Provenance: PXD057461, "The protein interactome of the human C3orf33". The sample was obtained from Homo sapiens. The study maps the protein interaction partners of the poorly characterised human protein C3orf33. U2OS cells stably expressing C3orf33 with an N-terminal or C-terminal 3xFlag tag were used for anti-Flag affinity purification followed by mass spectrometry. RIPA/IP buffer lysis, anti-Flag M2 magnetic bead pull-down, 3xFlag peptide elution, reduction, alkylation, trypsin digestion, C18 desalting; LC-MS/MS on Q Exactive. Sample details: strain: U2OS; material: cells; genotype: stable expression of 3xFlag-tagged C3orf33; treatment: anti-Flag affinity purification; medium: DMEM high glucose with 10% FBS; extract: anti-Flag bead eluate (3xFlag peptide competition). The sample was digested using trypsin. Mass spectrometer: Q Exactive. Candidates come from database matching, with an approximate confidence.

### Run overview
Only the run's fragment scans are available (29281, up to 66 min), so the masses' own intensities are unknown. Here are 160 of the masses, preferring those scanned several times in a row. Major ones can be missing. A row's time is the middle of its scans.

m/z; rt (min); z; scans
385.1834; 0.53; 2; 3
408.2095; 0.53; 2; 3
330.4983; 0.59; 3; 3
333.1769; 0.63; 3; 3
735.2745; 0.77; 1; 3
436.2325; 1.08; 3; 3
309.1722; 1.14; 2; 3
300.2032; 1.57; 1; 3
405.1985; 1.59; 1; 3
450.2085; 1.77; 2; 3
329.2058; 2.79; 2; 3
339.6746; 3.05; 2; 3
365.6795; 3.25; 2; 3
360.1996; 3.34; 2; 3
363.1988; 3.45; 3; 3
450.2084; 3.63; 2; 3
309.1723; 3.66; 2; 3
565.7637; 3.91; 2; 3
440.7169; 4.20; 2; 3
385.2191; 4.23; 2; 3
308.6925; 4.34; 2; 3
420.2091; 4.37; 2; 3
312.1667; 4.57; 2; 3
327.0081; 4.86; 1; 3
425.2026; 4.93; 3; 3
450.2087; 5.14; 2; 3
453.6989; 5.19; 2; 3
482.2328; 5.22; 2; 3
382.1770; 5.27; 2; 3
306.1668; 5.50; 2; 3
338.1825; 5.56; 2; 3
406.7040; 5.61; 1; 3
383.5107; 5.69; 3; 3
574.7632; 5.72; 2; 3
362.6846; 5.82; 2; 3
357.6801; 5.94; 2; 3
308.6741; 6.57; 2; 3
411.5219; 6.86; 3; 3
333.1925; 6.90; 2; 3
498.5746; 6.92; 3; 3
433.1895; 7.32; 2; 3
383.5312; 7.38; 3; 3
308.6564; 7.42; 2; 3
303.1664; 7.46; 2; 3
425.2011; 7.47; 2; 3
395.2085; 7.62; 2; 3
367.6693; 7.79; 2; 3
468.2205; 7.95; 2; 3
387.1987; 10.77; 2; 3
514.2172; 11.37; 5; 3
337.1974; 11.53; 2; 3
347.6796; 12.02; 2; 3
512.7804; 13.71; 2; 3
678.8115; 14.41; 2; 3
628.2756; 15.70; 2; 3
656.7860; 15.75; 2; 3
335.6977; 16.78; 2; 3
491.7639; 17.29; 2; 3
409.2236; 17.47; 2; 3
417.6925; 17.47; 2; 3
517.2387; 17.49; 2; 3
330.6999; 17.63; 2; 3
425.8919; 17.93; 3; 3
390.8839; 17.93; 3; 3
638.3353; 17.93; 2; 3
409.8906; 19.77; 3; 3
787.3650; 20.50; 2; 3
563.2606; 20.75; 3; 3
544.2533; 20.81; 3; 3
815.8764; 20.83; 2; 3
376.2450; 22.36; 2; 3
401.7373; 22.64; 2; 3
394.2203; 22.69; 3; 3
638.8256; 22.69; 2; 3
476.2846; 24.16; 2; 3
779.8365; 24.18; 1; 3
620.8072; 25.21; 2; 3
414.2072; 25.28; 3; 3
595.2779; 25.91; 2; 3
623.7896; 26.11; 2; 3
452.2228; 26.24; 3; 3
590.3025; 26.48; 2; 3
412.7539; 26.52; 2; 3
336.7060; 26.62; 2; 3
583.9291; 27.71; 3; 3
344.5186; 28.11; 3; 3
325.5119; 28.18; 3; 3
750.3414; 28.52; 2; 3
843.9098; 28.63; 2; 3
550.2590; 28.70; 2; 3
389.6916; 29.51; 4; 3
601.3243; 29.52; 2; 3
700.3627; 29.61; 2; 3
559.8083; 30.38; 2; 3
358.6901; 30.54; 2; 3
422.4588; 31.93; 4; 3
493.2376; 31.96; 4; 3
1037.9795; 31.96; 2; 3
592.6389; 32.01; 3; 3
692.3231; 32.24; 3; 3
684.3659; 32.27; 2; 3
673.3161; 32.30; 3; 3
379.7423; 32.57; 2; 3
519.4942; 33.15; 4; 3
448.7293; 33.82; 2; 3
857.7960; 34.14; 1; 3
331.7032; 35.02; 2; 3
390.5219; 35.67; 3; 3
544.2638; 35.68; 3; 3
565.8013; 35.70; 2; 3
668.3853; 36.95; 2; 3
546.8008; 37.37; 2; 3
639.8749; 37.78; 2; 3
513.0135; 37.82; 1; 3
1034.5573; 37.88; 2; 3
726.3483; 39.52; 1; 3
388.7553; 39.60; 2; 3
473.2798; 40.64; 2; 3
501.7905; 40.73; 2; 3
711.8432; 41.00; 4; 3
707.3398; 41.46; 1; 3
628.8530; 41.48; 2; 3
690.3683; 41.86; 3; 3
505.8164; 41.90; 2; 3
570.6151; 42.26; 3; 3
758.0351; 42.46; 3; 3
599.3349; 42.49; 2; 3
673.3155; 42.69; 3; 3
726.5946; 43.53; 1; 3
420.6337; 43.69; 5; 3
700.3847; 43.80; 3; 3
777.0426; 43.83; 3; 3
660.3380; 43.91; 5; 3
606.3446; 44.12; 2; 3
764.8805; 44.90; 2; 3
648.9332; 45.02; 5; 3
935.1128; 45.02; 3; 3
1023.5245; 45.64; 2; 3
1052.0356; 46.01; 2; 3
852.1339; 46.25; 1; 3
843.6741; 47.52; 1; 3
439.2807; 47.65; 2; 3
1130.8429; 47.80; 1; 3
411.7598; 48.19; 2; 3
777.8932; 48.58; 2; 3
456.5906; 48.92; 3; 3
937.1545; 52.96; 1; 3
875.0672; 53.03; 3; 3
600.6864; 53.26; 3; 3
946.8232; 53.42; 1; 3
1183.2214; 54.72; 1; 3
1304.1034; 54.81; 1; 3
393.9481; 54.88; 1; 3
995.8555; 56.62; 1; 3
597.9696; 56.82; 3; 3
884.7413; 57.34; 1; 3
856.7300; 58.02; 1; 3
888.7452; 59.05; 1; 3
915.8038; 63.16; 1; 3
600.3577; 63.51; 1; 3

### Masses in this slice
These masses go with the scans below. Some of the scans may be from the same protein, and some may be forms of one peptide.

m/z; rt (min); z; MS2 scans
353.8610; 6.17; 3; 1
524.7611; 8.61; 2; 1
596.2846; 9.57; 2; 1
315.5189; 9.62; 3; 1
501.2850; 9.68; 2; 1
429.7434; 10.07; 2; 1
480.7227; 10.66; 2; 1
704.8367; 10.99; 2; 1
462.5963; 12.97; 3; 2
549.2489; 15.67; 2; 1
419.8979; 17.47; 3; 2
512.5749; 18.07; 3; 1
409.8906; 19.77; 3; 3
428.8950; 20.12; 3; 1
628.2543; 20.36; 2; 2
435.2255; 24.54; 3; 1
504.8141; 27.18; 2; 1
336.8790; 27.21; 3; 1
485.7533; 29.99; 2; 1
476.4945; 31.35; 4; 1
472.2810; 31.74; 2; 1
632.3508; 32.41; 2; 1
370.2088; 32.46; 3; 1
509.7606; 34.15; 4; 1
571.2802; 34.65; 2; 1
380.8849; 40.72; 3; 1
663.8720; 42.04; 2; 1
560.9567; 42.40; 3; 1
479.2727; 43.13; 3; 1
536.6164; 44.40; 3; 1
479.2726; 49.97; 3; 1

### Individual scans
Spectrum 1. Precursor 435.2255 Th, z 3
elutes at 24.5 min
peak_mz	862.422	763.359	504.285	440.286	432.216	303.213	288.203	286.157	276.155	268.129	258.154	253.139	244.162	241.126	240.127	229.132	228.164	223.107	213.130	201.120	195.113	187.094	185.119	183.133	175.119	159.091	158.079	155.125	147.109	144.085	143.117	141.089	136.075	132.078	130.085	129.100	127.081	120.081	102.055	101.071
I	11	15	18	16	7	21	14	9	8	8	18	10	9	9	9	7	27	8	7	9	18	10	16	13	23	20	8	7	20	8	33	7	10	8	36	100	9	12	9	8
Fragment matches:
- a1, 129.100
- y1, 175.119
- y2, 303.213
- immonium W, 159.091
- y6, 763.359
- y7, 862.422
- y4^2, 253.139
- immonium E, 102.055
Top hit: [Carbamidomethyl]-VVWVEESDKR
Conf.: 0.70
Could also be: something unlisted (0.30)
From: ATP-dependent RNA helicase DDX3X (DDX3X, O00571), if the peptide is right

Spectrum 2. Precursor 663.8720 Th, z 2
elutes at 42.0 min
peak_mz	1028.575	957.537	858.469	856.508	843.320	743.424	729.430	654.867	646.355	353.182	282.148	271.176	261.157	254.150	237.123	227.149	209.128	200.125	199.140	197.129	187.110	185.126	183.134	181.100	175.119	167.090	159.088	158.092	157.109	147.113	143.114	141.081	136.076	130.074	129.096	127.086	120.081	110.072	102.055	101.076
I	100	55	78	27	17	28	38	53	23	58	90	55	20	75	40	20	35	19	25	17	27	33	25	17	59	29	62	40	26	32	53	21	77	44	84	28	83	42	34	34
Fragment matches:
- y9, 1028.575
- b2-NH3, 282.148
- y7, 858.469
- y1, 175.119
- b3-NH3, 353.182
- a2, 271.176
- y8, 957.537
- precursor-H2O^2, 654.867
- a1, 158.092
- y6, 729.430
- immonium E, 102.055
- y1-H2O, 157.109
Top hit: [Carbamidomethyl]-QIAVEAQEILR
Conf.: 0.25
Could also be: something unlisted (0.75)
From: Flotillin-2 (FLOT2, Q14254), if the peptide is right

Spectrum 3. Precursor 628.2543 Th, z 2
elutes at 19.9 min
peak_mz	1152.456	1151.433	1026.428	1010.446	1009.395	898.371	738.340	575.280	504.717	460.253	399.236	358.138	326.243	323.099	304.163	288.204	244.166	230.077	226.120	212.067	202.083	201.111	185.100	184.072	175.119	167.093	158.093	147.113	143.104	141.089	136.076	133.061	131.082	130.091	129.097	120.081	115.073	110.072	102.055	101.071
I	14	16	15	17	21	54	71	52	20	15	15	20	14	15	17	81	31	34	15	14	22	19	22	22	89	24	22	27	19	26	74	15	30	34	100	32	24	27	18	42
Fragment matches:
- y1, 175.119
- y2, 288.204
- immonium Y, 136.076
- y5, 738.340
- y6, 898.371
- y4, 575.280
- immonium Q, 101.071
- b2, 230.077
- a2, 202.083
- y1-NH3, 158.093
- y7-NH3, 1009.395
- b3, 358.138
- y7-H2O^2, 504.717
- y7, 1026.428
- y3, 460.253
- b2-H2O, 212.067
Top hit: NDQC[Carbamidomethyl]YDD[Carbamidomethyl]IR
Conf.: 0.70
Could also be: something unlisted (0.30)
From: Coronin-1C (CORO1C, Q9ULV4), if the peptide is right

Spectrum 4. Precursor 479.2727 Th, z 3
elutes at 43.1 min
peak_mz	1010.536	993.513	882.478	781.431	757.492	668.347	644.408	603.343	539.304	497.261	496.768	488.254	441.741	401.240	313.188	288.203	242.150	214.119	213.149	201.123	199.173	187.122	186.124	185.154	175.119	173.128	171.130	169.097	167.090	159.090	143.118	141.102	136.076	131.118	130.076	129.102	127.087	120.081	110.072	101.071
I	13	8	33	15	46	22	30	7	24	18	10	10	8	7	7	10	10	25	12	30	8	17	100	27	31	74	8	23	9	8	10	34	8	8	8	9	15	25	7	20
Fragment matches:
- a2, 186.124
- y7, 882.478
- y1, 175.119
- b2, 214.119
- y4, 539.304
- y5, 668.347
- immonium Q, 101.071
- y8-NH3^2, 497.261
- y6, 781.431
- y8, 1010.536
- y2, 288.203
- y8-H2O^2, 496.768
- internal LQ, 242.150
- y7^2, 441.741
- y8-NH3, 993.513
- immonium H, 110.072
- b3, 313.188
Top hit: NVVLQTLEGH[Carbamidomethyl]LR
Conf.: 0.75
Could also be: something unlisted (0.25)
From: Flotillin-2 (FLOT2, Q14254), if the peptide is right

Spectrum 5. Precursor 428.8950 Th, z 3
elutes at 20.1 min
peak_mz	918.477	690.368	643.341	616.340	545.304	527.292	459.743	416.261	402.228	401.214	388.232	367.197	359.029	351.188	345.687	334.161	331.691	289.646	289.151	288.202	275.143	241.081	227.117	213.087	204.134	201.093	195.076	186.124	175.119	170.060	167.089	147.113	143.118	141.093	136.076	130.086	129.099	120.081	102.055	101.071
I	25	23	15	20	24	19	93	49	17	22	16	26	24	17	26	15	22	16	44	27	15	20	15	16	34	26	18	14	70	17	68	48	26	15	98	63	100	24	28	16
Fragment matches:
- immonium Y, 136.076
- b7^2, 459.743
- y1-NH3, 130.086
- y1, 147.113
- y2, 204.134
- immonium E, 102.055
- b5^2, 345.687
- y3, 367.197
- b7, 918.477
- b5, 690.368
- b6^2, 402.228
- b2, 351.188
- y5-NH3^2, 289.646
- b2-NH3, 334.161
- y2-H2O, 186.124
Top hit: H[Carbamidomethyl]RPELIDYGK
Conf.: 0.60
Could also be: [Carbamidomethyl]-HRPELIDYGK (0.15); something unlisted (0.25)
The fragments leave the site open.
From: Alpha-actinin-1 (ACTN1, P12814), if the peptide is right

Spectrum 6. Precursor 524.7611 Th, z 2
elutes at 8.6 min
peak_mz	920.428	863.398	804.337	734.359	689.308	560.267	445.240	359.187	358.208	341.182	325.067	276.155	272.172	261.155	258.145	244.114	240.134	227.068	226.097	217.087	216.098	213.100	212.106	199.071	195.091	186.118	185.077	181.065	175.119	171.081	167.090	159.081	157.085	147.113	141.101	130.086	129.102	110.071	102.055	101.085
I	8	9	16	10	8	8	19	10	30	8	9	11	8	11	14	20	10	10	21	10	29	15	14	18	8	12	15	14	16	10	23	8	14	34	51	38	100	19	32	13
Fragment matches:
- y1-H2O, 129.102
- y1-NH3, 130.086
- y1, 147.113
- immonium E, 102.055
- b2, 258.145
- y2, 276.155
- a3, 359.187
- b2-H2O, 240.134
- y7, 920.428
Top hit: KEEEEKEK
Conf.: 0.40
Could also be: KEVTEE[Carbamidomethyl]EK (0.15); KEVTE[Carbamidomethyl]EEK (0.15); something unlisted (0.30)

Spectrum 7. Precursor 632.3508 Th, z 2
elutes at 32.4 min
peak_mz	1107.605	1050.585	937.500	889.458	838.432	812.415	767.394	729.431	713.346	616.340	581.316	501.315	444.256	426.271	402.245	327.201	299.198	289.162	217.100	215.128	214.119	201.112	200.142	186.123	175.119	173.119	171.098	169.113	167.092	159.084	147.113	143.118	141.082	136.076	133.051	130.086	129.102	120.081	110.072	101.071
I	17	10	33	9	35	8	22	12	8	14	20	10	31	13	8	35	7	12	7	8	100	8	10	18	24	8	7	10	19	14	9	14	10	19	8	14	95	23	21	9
Fragment matches:
- b2, 214.119
- a1, 129.102
- b3, 327.201
- y7, 838.432
- y8, 937.500
- y4, 444.256
- y1, 175.119
- y6, 767.394
- immonium H, 110.072
- y5, 581.316
- a2, 186.123
- y10, 1107.605
- b4, 426.271
- y9, 1050.585
Top hit: [Carbamidomethyl]-VGIVAWHPTAR
Conf.: 0.85
Could also be: something unlisted (0.15)
From: Coronin-1C (CORO1C, Q9ULV4)

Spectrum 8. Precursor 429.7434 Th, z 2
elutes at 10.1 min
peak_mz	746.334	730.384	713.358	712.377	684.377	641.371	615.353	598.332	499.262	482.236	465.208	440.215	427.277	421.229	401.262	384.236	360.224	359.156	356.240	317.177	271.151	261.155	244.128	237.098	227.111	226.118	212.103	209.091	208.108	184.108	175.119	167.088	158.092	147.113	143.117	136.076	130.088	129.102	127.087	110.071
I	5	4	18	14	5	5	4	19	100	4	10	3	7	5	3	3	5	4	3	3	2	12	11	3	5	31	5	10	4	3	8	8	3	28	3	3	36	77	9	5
Fragment matches:
- b4, 499.262
- y1-H2O, 129.102
- y1-NH3, 130.088
- y1, 147.113
- b5, 598.332
- b6, 712.377
- y2, 261.155
- y2-NH3, 244.128
- a6, 684.377
- y3, 360.224
- precursor-NH3^2, 421.229
- b4-NH3, 482.236
- a3, 356.240
- b3, 384.236
- b2, 271.151
Top hit: [Carbamidomethyl]-RGLDVNK
Conf.: 0.65
Could also be: something unlisted (0.35)
From: Coronin-1C (CORO1C, Q9ULV4), if the peptide is right

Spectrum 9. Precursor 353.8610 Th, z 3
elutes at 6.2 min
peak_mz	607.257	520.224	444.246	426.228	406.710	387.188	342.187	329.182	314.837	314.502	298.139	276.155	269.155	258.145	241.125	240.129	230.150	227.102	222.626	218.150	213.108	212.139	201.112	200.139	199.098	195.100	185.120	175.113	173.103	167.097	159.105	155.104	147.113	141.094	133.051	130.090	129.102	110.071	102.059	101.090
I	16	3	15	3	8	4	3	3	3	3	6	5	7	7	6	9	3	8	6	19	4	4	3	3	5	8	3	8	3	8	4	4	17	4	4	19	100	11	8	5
Fragment matches:
- y1-H2O, 129.102
- y2, 218.150
- y1, 147.113
- y4, 444.246
- y7-H2O^2, 406.710
- internal PEA, 298.139
- y4^2, 222.626
- b2-H2O, 212.139
- internal KEE, 387.188
- y3-H2O, 329.182
- b2, 230.150
- y6-H2O^2, 342.187
- y2-H2O, 200.139
Top hit: TKEEKPEAK
Conf.: 0.99
Could also be: none
From: Histone deacetylase 1 (HDAC1, Q13547)

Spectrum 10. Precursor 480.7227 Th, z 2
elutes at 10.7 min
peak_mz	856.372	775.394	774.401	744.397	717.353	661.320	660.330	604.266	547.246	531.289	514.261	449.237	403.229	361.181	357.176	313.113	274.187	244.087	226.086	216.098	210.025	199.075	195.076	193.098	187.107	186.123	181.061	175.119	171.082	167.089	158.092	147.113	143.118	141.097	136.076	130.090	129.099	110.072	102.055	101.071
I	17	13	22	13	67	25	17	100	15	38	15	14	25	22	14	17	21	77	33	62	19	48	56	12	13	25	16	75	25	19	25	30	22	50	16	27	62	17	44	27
Fragment matches:
- y6, 604.266
- y1, 175.119
- y7, 717.353
- a2, 216.098
- immonium E, 102.055
- y1-NH3, 158.092
- y3, 361.181
- y5, 547.246
- b3, 357.176
Top hit: NEIGGEGER
Conf.: 0.99
Could also be: none
From: Signal-induced proliferation-associated 1-like protein 1 (SIPA1L1, O43166)

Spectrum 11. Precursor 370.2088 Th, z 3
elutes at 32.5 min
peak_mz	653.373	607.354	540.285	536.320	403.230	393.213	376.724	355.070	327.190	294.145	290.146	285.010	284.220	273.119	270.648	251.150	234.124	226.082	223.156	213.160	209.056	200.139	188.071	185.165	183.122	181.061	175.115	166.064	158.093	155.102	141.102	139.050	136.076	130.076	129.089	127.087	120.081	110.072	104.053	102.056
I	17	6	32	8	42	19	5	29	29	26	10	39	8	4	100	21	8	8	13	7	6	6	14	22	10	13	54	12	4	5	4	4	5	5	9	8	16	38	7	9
Fragment matches:
- y4^2, 270.648
- y3, 403.230
- immonium H, 110.072
- y4, 540.285
- y5^2, 327.190
- internal LV-CO, 185.165
- internal LH, 251.150
- y5, 653.373
- internal LH-CO, 223.156
- y2, 290.146
- a1, 102.056
- b2-H2O, 226.082
- internal LV, 213.160
- y6^2, 376.724
- y2-NH3, 273.119
- y1-NH3, 158.093
Top hit: ENLVLHLDR
Conf.: 0.99
Could also be: none
From: Signal-induced proliferation-associated 1-like protein 1 (SIPA1L1, O43166)

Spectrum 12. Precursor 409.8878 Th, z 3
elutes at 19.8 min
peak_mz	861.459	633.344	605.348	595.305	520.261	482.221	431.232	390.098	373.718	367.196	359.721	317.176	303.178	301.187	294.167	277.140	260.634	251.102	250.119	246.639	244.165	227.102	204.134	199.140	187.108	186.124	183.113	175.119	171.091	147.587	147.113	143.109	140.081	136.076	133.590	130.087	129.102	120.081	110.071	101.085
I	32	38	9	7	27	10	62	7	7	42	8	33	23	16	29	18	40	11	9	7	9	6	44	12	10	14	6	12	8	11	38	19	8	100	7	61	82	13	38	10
Fragment matches:
- immonium Y, 136.076
- y1-H2O, 129.102
- b7^2, 431.232
- y1-NH3, 130.087
- y2, 204.134
- y3, 367.196
- b4^2, 260.634
- immonium H, 110.071
- b5, 633.344
- y1, 147.113
- b5^2, 317.176
- b7, 861.459
- b2, 294.167
- b4, 520.261
- b2-NH3, 277.140
- y2-H2O, 186.124
- b2^2, 147.587
- y4, 482.221
- y2-NH3, 187.108
- a5, 605.348
- b6^2, 373.718
- y5, 595.305
- internal PE, 227.102
Top hit: HRPELIDYGK
Conf.: 0.99
Could also be: none
From: Alpha-actinin-1 (ACTN1, P12814)

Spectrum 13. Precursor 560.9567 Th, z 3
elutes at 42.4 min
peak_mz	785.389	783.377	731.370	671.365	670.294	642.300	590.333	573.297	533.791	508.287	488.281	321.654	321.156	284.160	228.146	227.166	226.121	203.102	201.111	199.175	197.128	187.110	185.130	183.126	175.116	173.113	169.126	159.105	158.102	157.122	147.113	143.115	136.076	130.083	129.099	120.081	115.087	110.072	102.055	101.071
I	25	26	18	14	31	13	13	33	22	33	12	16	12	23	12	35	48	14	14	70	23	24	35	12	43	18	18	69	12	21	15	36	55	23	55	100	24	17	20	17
Fragment matches:
- immonium Y, 136.076
- y1, 175.116
- y4, 508.287
- b5, 670.294
- b6, 783.377
- y6, 785.389
- immonium H, 110.072
- a5, 642.300
- y2-NH3, 321.156
Top hit: M[Oxidation]TH[Carbamidomethyl]NLLLNYGLYR
Conf.: 0.25
Could also be: [Carbamidomethyl]-M[Oxidation]THNLLLNYGLYR (0.10); something unlisted (0.65)
The fragments leave the site open.
From: Histone deacetylase 1 (HDAC1, Q13547) (or a close relative), if the peptide is right

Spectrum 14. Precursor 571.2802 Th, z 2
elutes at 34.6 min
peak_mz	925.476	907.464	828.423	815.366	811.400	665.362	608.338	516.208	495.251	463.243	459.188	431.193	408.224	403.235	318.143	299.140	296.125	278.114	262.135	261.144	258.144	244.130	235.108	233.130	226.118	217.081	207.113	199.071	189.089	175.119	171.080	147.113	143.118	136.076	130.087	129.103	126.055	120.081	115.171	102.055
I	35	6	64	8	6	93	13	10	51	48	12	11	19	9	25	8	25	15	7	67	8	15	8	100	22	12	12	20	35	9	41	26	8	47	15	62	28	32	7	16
Fragment matches:
- y6, 665.362
- y7, 828.423
- y1-H2O, 129.103
- y4, 495.251
- y8^2, 463.243
- immonium Y, 136.076
- a2, 189.089
- y8, 925.476
- immonium F, 120.081
- y1, 147.113
- b3-H2O, 296.125
- internal PYG, 318.143
- b2-H2O, 199.071
- y3, 408.224
- a1, 102.055
- y1-NH3, 130.087
- y2-NH3, 244.130
- y5, 608.338
- b4-H2O, 459.188
- b2, 217.081
- internal SF-CO, 207.113
- b5-H2O, 516.208
- internal GLS, 258.144
- internal SF, 235.108
- y7-NH3, 811.400
- y8-H2O, 907.464
Top hit: ESPYGLSFNK
Conf.: 0.99
Could also be: none
From: Tight junction protein 1 (TJP1, Q07157)

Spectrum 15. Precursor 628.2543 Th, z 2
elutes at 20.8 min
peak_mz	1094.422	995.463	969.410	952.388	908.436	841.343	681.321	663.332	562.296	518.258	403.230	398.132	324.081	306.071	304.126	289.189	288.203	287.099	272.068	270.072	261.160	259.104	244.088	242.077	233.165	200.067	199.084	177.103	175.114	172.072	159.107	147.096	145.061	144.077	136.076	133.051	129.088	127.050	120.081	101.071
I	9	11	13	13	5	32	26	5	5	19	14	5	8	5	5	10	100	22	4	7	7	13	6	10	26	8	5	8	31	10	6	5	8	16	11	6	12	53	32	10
Fragment matches:
- y2, 288.203
- y6, 841.343
- y5, 681.321
- b2, 287.099
- y4, 518.258
- a1, 144.077
- y3, 403.230
- y7-NH3, 952.388
- a2, 259.104
- y7, 969.410
- immonium Y, 136.076
- immonium Q, 101.071
- b1, 172.072
- b2-NH3, 270.072
- b3-NH3, 398.132
Top hit: [Carbamidomethyl]-NDQC[Carbamidomethyl]YDDIR
Conf.: 0.85
Could also be: something unlisted (0.15)
From: Coronin-1C (CORO1C, Q9ULV4)

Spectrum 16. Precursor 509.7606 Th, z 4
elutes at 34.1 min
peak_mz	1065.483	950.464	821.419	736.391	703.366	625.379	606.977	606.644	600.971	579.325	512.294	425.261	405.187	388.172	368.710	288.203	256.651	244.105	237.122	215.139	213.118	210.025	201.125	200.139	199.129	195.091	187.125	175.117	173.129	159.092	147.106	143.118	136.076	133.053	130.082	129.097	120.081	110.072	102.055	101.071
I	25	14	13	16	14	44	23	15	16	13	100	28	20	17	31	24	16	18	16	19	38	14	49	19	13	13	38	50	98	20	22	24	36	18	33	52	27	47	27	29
Fragment matches:
- y4, 512.294
- a2, 173.129
- y1, 175.117
- b2, 201.125
- immonium H, 110.072
- y5, 625.379
- y6-NH3^2, 368.710
- immonium Q, 101.071
- y3, 425.261
- immonium E, 102.055
- y2, 288.203
- internal TL, 215.139
- y4^2, 256.651
- y12^2, 703.366
Top hit: ISIE[Carbamidomethyl]MHGTLEDQLSHLR
Conf.: 0.10
Could also be: ISIEMH[Carbamidomethyl]GTLEDQLSHLR (0.10); ISIEM[Carbamidomethyl]HGTLEDQLSHLR (0.05); [Carbamidomethyl]-ISIEMHGTLEDQLSHLR (0.05); something unlisted (0.70)
The fragments leave the site open.
From: Alpha-actinin-1 (ACTN1, P12814), if the peptide is right

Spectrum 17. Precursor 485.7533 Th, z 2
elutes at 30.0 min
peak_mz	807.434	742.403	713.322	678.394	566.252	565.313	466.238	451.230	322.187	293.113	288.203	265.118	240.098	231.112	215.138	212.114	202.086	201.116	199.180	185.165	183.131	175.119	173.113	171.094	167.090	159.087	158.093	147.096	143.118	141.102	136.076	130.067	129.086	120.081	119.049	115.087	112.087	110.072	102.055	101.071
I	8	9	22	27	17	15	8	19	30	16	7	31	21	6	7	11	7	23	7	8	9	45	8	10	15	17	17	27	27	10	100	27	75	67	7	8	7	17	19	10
Fragment matches:
- immonium Y, 136.076
- y1, 175.119
- a2, 265.118
- y5, 678.394
- immonium E, 102.055
- y1-NH3, 158.093
- b2, 293.113
- y4, 565.313
- immonium Q, 101.071
- y3, 466.238
- y6, 807.434
- immonium R-NH3, 112.087
Top hit: YELVQYR
Conf.: 0.99
Could also be: none
From: UDP-glucose:glycoprotein glucosyltransferase 2 (UGGT2, Q9NYU1)

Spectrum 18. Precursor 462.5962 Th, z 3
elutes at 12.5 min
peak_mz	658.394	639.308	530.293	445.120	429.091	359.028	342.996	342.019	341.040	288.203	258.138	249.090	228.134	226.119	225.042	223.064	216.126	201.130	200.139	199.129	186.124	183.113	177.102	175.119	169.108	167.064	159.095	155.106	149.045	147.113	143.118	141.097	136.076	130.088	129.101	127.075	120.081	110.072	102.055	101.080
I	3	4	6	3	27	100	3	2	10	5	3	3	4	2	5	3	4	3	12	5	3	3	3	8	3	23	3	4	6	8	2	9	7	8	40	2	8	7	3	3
Fragment matches:
- y1-H2O, 129.101
- y1, 147.113
- y1-NH3, 130.088
- y5, 530.293
- y6, 658.394
- b2-NH3, 226.119
Top hit: KNILD[Carbamidomethyl]SKPTANK
Conf.: 0.15
Could also be: [Carbamidomethyl]-KNILDSKPTANK (0.05); LNVKWGRSQAAR (0.05); something unlisted (0.75)
From: Coronin-1C (CORO1C, Q9ULV4), if the peptide is right

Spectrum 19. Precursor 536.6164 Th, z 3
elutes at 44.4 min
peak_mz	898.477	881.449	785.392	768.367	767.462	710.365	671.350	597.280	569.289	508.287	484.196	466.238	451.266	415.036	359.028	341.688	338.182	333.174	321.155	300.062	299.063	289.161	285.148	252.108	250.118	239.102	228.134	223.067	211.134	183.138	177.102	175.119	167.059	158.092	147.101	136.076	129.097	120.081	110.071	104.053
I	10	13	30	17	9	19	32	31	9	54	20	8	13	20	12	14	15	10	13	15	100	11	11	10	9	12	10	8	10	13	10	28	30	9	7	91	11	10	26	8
Fragment matches:
- immonium Y, 136.076
- y4, 508.287
- y5, 671.350
- b5, 597.280
- y6, 785.392
- y1, 175.119
- immonium H, 110.071
- b4, 484.196
- b6, 710.365
- y6-NH3, 768.367
- y2, 338.182
- y3, 451.266
- y7-NH3, 881.449
- y2-NH3, 321.155
- y7, 898.477
- internal HN, 252.108
- internal NL, 228.134
- a5, 569.289
- y1-NH3, 158.092
- immonium M, 104.053
- internal THNL, 466.238
Top hit: MTHNLLLNYGLYR
Conf.: 0.99
Could also be: none
From: Histone deacetylase 1 (HDAC1, Q13547) (or a close relative)

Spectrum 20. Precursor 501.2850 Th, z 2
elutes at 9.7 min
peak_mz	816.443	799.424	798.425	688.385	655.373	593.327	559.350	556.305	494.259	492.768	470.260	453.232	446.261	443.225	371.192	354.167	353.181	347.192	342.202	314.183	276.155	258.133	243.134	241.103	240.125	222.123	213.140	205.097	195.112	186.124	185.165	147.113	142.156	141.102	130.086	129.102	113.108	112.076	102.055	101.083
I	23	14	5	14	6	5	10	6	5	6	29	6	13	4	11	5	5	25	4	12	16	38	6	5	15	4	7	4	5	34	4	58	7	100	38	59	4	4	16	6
Fragment matches:
- y1-H2O, 129.102
- y1, 147.113
- y1-NH3, 130.086
- b1, 186.124
- internal QEIV, 470.260
- y3, 347.192
- y7, 816.443
- y2, 276.155
- immonium E, 102.055
- y6, 688.385
- y7-NH3, 799.424
- y4, 446.261
- b2, 314.183
- internal QEI, 371.192
- y5, 559.350
- b5, 655.373
- precursor-NH3^2, 492.768
- internal EI, 243.134
- b4, 556.305
- internal QEI-H2O, 353.181
- internal EIV, 342.202
- b3, 443.225
Top hit: [Carbamidomethyl]-KQEIVAEK
Conf.: 0.80
Could also be: K[Carbamidomethyl]QEIVAEK (0.05)
The fragments leave the site open.
From: Coronin-1C (CORO1C, Q9ULV4)

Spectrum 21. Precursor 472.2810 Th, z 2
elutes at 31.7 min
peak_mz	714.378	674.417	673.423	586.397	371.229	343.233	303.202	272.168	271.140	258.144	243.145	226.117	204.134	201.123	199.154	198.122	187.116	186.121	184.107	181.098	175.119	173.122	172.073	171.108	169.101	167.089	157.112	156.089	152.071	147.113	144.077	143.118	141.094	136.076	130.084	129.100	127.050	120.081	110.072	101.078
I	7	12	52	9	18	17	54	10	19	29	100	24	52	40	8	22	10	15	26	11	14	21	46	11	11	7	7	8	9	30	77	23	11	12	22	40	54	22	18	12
Fragment matches:
- a2, 243.145
- a1, 144.077
- y3, 303.202
- y7, 673.423
- y2, 204.134
- b1, 172.073
- internal SI, 201.123
- y1, 147.113
- internal SIG, 258.144
- b2, 271.140
- internal SIGI, 371.229
- y6, 586.397
Top hit: [Carbamidomethyl]-NVSIGIVGK
Conf.: 0.90
Could also be: none
From: Proteasome subunit alpha type-1 (PSMA1, P25786)

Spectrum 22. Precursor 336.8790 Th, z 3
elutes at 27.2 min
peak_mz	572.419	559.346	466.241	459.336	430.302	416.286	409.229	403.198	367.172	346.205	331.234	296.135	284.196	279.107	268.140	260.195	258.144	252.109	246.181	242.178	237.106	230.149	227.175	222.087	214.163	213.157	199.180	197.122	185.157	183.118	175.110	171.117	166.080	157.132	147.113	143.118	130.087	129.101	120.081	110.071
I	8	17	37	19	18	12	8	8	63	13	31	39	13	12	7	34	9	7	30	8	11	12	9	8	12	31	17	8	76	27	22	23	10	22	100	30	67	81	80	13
Fragment matches:
- y1, 147.113
- y1-H2O, 129.101
- y1-NH3, 130.087
- b3, 367.172
- b2, 296.135
- b4, 466.241
- y2, 260.195
- y3, 331.234
- y4, 430.302
- immonium H, 110.071
- internal AVL, 284.196
- a2, 268.140
Top hit: TH[Carbamidomethyl]AVLVALK
Conf.: 0.55
Could also be: [Carbamidomethyl]-THAVLVALK (0.20); something unlisted (0.25)
The fragments leave the site open.
From: Proteasome subunit alpha type-1 (PSMA1, P25786), if the peptide is right

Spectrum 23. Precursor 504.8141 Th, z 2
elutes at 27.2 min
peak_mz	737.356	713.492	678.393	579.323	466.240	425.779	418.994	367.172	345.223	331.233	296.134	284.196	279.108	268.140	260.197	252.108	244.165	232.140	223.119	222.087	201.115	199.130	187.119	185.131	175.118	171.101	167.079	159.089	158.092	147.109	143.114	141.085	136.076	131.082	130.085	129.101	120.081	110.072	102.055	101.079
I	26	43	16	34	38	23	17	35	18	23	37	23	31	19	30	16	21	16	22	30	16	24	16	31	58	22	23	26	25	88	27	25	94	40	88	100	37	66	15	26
Fragment matches:
- y1-H2O, 129.101
- y1-NH3, 130.085
- immonium H, 110.072
- y7, 713.492
- a1, 131.082
- b4, 466.240
- b2, 296.134
- b3, 367.172
- b5, 579.323
- y2, 260.197
- y8^2, 425.779
- internal AVL, 284.196
- y3, 331.233
- a2, 268.140
- b6, 678.393
Top hit: [Carbamidomethyl]-THAVLVALK
Conf.: 0.50
Could also be: TH[Carbamidomethyl]AVLVALK (0.35); something unlisted (0.15)
The fragments leave the site open.
From: Proteasome subunit alpha type-1 (PSMA1, P25786)

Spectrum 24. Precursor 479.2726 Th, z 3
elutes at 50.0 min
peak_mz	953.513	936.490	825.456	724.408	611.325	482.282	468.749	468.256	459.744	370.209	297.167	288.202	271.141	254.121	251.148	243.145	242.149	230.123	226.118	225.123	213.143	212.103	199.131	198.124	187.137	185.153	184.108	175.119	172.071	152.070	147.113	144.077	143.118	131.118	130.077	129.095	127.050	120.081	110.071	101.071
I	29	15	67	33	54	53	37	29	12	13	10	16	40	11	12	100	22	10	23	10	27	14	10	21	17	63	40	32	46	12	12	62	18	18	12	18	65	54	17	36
Fragment matches:
- a2, 243.145
- y7, 825.456
- a1, 144.077
- y5, 611.325
- y4, 482.282
- b1, 172.071
- b2, 271.141
- y8-NH3^2, 468.749
- immonium Q, 101.071
- y6, 724.408
- y1, 175.119
- y8-H2O^2, 468.256
- y8, 953.513
- internal LQ, 242.149
- immonium H, 110.071
- y2, 288.202
- y8-NH3, 936.490
- b3, 370.209
- internal HL, 251.148
Top hit: [Carbamidomethyl]-NVVLQTLEGHLR
Conf.: 0.90
Could also be: none
From: Flotillin-2 (FLOT2, Q14254)

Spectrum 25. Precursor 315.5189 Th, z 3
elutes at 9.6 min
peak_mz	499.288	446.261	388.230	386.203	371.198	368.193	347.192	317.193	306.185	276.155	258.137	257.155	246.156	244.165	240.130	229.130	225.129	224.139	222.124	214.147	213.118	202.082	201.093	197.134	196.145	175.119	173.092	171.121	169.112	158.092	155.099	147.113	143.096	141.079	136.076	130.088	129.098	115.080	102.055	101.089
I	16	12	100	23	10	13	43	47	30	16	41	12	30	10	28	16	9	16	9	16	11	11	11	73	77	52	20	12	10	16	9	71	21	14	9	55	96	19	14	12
Fragment matches:
- y1, 147.113
- y1-NH3, 130.088
- y3, 347.192
- b3, 386.203
- y2, 276.155
- b4, 499.288
- immonium E, 102.055
- b3-H2O, 368.193
- y4, 446.261
Top hit: KQEIVAEK
Conf.: 0.99
Could also be: none
From: Coronin-1C (CORO1C, Q9ULV4)

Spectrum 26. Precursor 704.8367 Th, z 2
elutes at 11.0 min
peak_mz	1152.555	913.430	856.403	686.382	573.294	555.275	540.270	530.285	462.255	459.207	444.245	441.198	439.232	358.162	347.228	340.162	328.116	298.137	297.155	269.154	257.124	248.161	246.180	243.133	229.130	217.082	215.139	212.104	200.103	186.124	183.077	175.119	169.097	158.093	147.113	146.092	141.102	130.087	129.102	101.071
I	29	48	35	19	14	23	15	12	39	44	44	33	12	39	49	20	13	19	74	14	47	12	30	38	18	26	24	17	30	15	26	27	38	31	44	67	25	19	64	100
Fragment matches:
- a1, 101.071
- internal QPA, 297.155
- y1-H2O, 129.102
- b2, 257.124
- y4, 444.245
- y1, 147.113
- y8, 856.403
- y11, 1152.555
- y5-H2O, 555.275
- y1-NH3, 130.087
- a2, 229.130
Top hit: [Carbamidomethyl]-AQPAQPADEPAEK
Conf.: 0.65
Could also be: AQPAQPAD[Carbamidomethyl]EPAEK (0.10); something unlisted (0.25)
The fragments leave the site open.
From: Proteasome subunit alpha type-1 (PSMA1, P25786), if the peptide is right

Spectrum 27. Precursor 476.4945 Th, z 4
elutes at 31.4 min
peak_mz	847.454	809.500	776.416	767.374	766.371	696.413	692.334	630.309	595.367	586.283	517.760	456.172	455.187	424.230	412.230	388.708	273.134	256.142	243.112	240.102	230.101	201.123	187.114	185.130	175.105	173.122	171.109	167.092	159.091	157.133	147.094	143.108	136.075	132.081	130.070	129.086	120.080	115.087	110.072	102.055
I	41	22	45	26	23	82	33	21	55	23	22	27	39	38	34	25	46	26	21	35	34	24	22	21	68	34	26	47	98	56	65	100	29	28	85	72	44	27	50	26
Fragment matches:
- immonium W, 159.091
- immonium H, 110.072
- y7, 776.416
- y8, 847.454
- b4-H2O, 455.187
- y8^2, 424.230
- y3, 412.230
- b4-NH3, 456.172
- y7^2, 388.708
- y2-NH3, 201.123
- b5, 586.283
Top hit: QQTDIAVNWAGGLHH[Carbamidomethyl]AK
Conf.: 0.30
Could also be: something unlisted (0.70)
From: Histone deacetylase 1 (HDAC1, Q13547), if the peptide is right

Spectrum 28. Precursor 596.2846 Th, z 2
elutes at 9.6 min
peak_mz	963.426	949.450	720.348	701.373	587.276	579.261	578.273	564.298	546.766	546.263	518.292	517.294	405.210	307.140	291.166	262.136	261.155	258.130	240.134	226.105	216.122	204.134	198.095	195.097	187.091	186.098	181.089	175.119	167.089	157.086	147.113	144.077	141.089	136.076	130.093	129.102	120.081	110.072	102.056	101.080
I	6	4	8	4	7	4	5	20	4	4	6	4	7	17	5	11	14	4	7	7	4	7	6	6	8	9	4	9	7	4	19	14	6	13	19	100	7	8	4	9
Fragment matches:
- y1-H2O, 129.102
- y1, 147.113
- y8, 720.348
- precursor-H2O^2, 587.276
- y5, 405.210
- y2, 204.134
- y6, 518.292
- y3, 291.166
- y10, 949.450
Top hit: QNTQSDIGGSGK
Conf.: 0.90
Could also be: none
From: Signal-induced proliferation-associated 1-like protein 1 (SIPA1L1, O43166)

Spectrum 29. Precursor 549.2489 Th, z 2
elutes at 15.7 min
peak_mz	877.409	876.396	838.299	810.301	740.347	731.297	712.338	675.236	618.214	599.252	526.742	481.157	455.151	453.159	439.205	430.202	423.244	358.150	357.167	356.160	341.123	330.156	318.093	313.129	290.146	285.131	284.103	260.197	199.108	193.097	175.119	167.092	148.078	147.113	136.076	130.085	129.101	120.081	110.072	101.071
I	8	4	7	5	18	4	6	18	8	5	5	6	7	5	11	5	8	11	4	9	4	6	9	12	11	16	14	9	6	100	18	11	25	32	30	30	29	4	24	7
Fragment matches:
- a1, 193.097
- y1, 147.113
- y1-NH3, 130.085
- immonium Y, 136.076
- y1-H2O, 129.101
- immonium H, 110.072
- y6, 740.347
- b5, 675.236
- y7^2, 439.205
- b2, 358.150
- y2, 260.197
- internal SDD, 318.093
- y7, 877.409
- internal HSDD, 455.151
- b6, 838.299
- internal SDDY, 481.157
- a2, 330.156
- y7-H2O^2, 430.202
- a6, 810.301
Top hit: [Carbamidomethyl]-YHSDDYIK
Conf.: 0.80
Could also be: something unlisted (0.20)
From: Histone deacetylase 1 (HDAC1, Q13547), if the peptide is right

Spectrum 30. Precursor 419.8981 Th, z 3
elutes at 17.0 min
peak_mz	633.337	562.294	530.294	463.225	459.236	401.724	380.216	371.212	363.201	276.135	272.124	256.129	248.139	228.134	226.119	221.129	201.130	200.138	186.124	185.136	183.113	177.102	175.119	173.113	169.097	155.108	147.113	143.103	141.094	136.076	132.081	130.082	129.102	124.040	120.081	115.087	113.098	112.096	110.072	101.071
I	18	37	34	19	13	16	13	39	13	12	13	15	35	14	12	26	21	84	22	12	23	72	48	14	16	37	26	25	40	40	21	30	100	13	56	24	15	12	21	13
Fragment matches:
- y1-H2O, 129.102
- a2, 200.138
- y5, 530.294
- y1, 147.113
- y7^2, 401.724
- b2, 228.134
- y8^2, 459.236
Top hit: NILDSK[Carbamidomethyl]PTANK
Conf.: 0.65
Could also be: NILD[Carbamidomethyl]SKPTANK (0.05); something unlisted (0.30)
The fragments leave the site open.
From: Coronin-1C (CORO1C, Q9ULV4), if the peptide is right

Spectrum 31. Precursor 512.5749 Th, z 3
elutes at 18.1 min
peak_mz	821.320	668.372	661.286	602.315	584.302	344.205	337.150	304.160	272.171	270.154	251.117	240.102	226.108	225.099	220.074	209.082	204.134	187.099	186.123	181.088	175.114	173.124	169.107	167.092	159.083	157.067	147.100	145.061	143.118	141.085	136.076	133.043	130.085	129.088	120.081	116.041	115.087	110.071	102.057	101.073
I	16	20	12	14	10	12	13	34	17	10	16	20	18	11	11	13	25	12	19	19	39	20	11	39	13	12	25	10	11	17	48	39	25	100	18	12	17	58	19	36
Fragment matches:
- immonium C(cam), 133.043
- y2, 304.160
- y6, 821.320
- b5, 602.315
- y5, 661.286
- b5-H2O, 584.302
- b1, 145.061
Top hit: [Carbamidomethyl]-SIKDTIC[Carbamidomethyl]NQDER
Conf.: 0.35
Could also be: something unlisted (0.65)
From: Coronin-1C (CORO1C, Q9ULV4), if the peptide is right

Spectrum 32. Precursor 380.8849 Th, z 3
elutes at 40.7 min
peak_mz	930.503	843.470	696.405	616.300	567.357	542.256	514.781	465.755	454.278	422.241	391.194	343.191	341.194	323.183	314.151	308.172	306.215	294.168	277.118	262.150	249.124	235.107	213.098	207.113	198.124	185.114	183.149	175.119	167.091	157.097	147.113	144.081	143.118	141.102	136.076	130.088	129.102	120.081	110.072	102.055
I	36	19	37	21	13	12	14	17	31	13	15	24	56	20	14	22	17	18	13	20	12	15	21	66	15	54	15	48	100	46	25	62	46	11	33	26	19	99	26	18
Fragment matches:
- immonium F, 120.081
- y2, 341.194
- y5, 696.405
- y7, 930.503
- y3, 454.278
- y1-NH3, 130.088
- immonium H, 110.072
- y1, 147.113
- y8^3, 343.191
- y2-H2O, 323.183
- y6, 843.470
- y1-H2O, 129.102
- immonium E, 102.055
- y7^2, 465.755
- a2, 183.149
- y4, 567.357
- y6^2, 422.241
Top hit: LPSFELLH[Carbamidomethyl]K
Conf.: 0.90
Could also be: none
From: DNA damage-binding protein 1 (DDB1, Q16531)

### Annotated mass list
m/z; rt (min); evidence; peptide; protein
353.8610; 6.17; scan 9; TKEEKPEAK; HDAC1
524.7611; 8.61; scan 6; KEEEEKEK (only a guess); -
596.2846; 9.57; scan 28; QNTQSDIGGSGK; SIPA1L1
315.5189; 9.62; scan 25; KQEIVAEK; CORO1C
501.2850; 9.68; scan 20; [Carbamidomethyl]-KQEIVAEK (site uncertain); CORO1C
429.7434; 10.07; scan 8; [Carbamidomethyl]-RGLDVNK (uncertain); CORO1C, if the peptide is right
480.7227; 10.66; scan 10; NEIGGEGER; SIPA1L1
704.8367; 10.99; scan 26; [Carbamidomethyl]-AQPAQPADEPAEK (uncertain); PSMA1, if the peptide is right
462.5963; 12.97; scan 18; KNILD[Carbamidomethyl]SKPTANK (only a guess); CORO1C, if the peptide is right
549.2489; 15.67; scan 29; [Carbamidomethyl]-YHSDDYIK (uncertain); HDAC1, if the peptide is right
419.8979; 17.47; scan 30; NILDSK[Carbamidomethyl]PTANK (uncertain); CORO1C, if the peptide is right
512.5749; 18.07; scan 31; [Carbamidomethyl]-SIKDTIC[Carbamidomethyl]NQDER (only a guess); CORO1C, if the peptide is right
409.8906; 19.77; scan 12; HRPELIDYGK; ACTN1
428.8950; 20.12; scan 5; H[Carbamidomethyl]RPELIDYGK (uncertain); ACTN1, if the peptide is right
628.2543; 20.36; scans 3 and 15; [Carbamidomethyl]-NDQC[Carbamidomethyl]YDDIR; CORO1C
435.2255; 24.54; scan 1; [Carbamidomethyl]-VVWVEESDKR (uncertain); DDX3X, if the peptide is right
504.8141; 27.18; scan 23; [Carbamidomethyl]-THAVLVALK (site uncertain); PSMA1
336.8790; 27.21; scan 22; TH[Carbamidomethyl]AVLVALK (uncertain); PSMA1, if the peptide is right
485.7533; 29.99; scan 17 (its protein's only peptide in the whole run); YELVQYR; UGGT2 (rests on one peptide)
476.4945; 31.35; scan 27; QQTDIAVNWAGGLHH[Carbamidomethyl]AK (only a guess); HDAC1, if the peptide is right
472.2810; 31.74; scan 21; [Carbamidomethyl]-NVSIGIVGK; PSMA1
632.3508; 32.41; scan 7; [Carbamidomethyl]-VGIVAWHPTAR; CORO1C
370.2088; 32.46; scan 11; ENLVLHLDR; SIPA1L1
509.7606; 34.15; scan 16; ISIE[Carbamidomethyl]MHGTLEDQLSHLR (only a guess); ACTN1, if the peptide is right
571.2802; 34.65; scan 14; ESPYGLSFNK; TJP1
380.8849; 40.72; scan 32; LPSFELLH[Carbamidomethyl]K; DDB1
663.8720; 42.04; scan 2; [Carbamidomethyl]-QIAVEAQEILR (only a guess); FLOT2, if the peptide is right
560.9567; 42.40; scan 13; M[Oxidation]TH[Carbamidomethyl]NLLLNYGLYR (only a guess); HDAC1 (or a close relative), if the peptide is right
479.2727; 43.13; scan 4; NVVLQTLEGH[Carbamidomethyl]LR (uncertain); FLOT2, if the peptide is right
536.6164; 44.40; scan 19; MTHNLLLNYGLYR; HDAC1 (or a close relative)
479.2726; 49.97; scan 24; [Carbamidomethyl]-NVVLQTLEGHLR; FLOT2

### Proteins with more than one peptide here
- Scans 7, 15, 20 and 25: 3 peptides of Coronin-1C (CORO1C, Q9ULV4). These scans cover residues 20-28, 133-143 and 205-212 of its 474 residues. Scans 3, 8, 18, 30 and 31 may belong here too.
- Scans 9 and 19: 2 peptides of Histone deacetylase 1 (HDAC1, Q13547). These scans cover residues 37-49 and 465-473 of its 482 residues. 1 of the peptides could also come from a close relative. Scans 13, 27 and 29 may belong here too.
- Scans 10, 11 and 28: 3 peptides of Signal-induced proliferation-associated 1-like protein 1 (SIPA1L1, O43166). These scans cover residues 419-427, 468-476 and 1188-1199 of its 1804 residues.
- Scans 21 and 23: 2 peptides of Proteasome subunit alpha type-1 (PSMA1, P25786). These scans cover residues 42-50 and 209-217 of its 263 residues. Scans 22 and 26 may belong here too.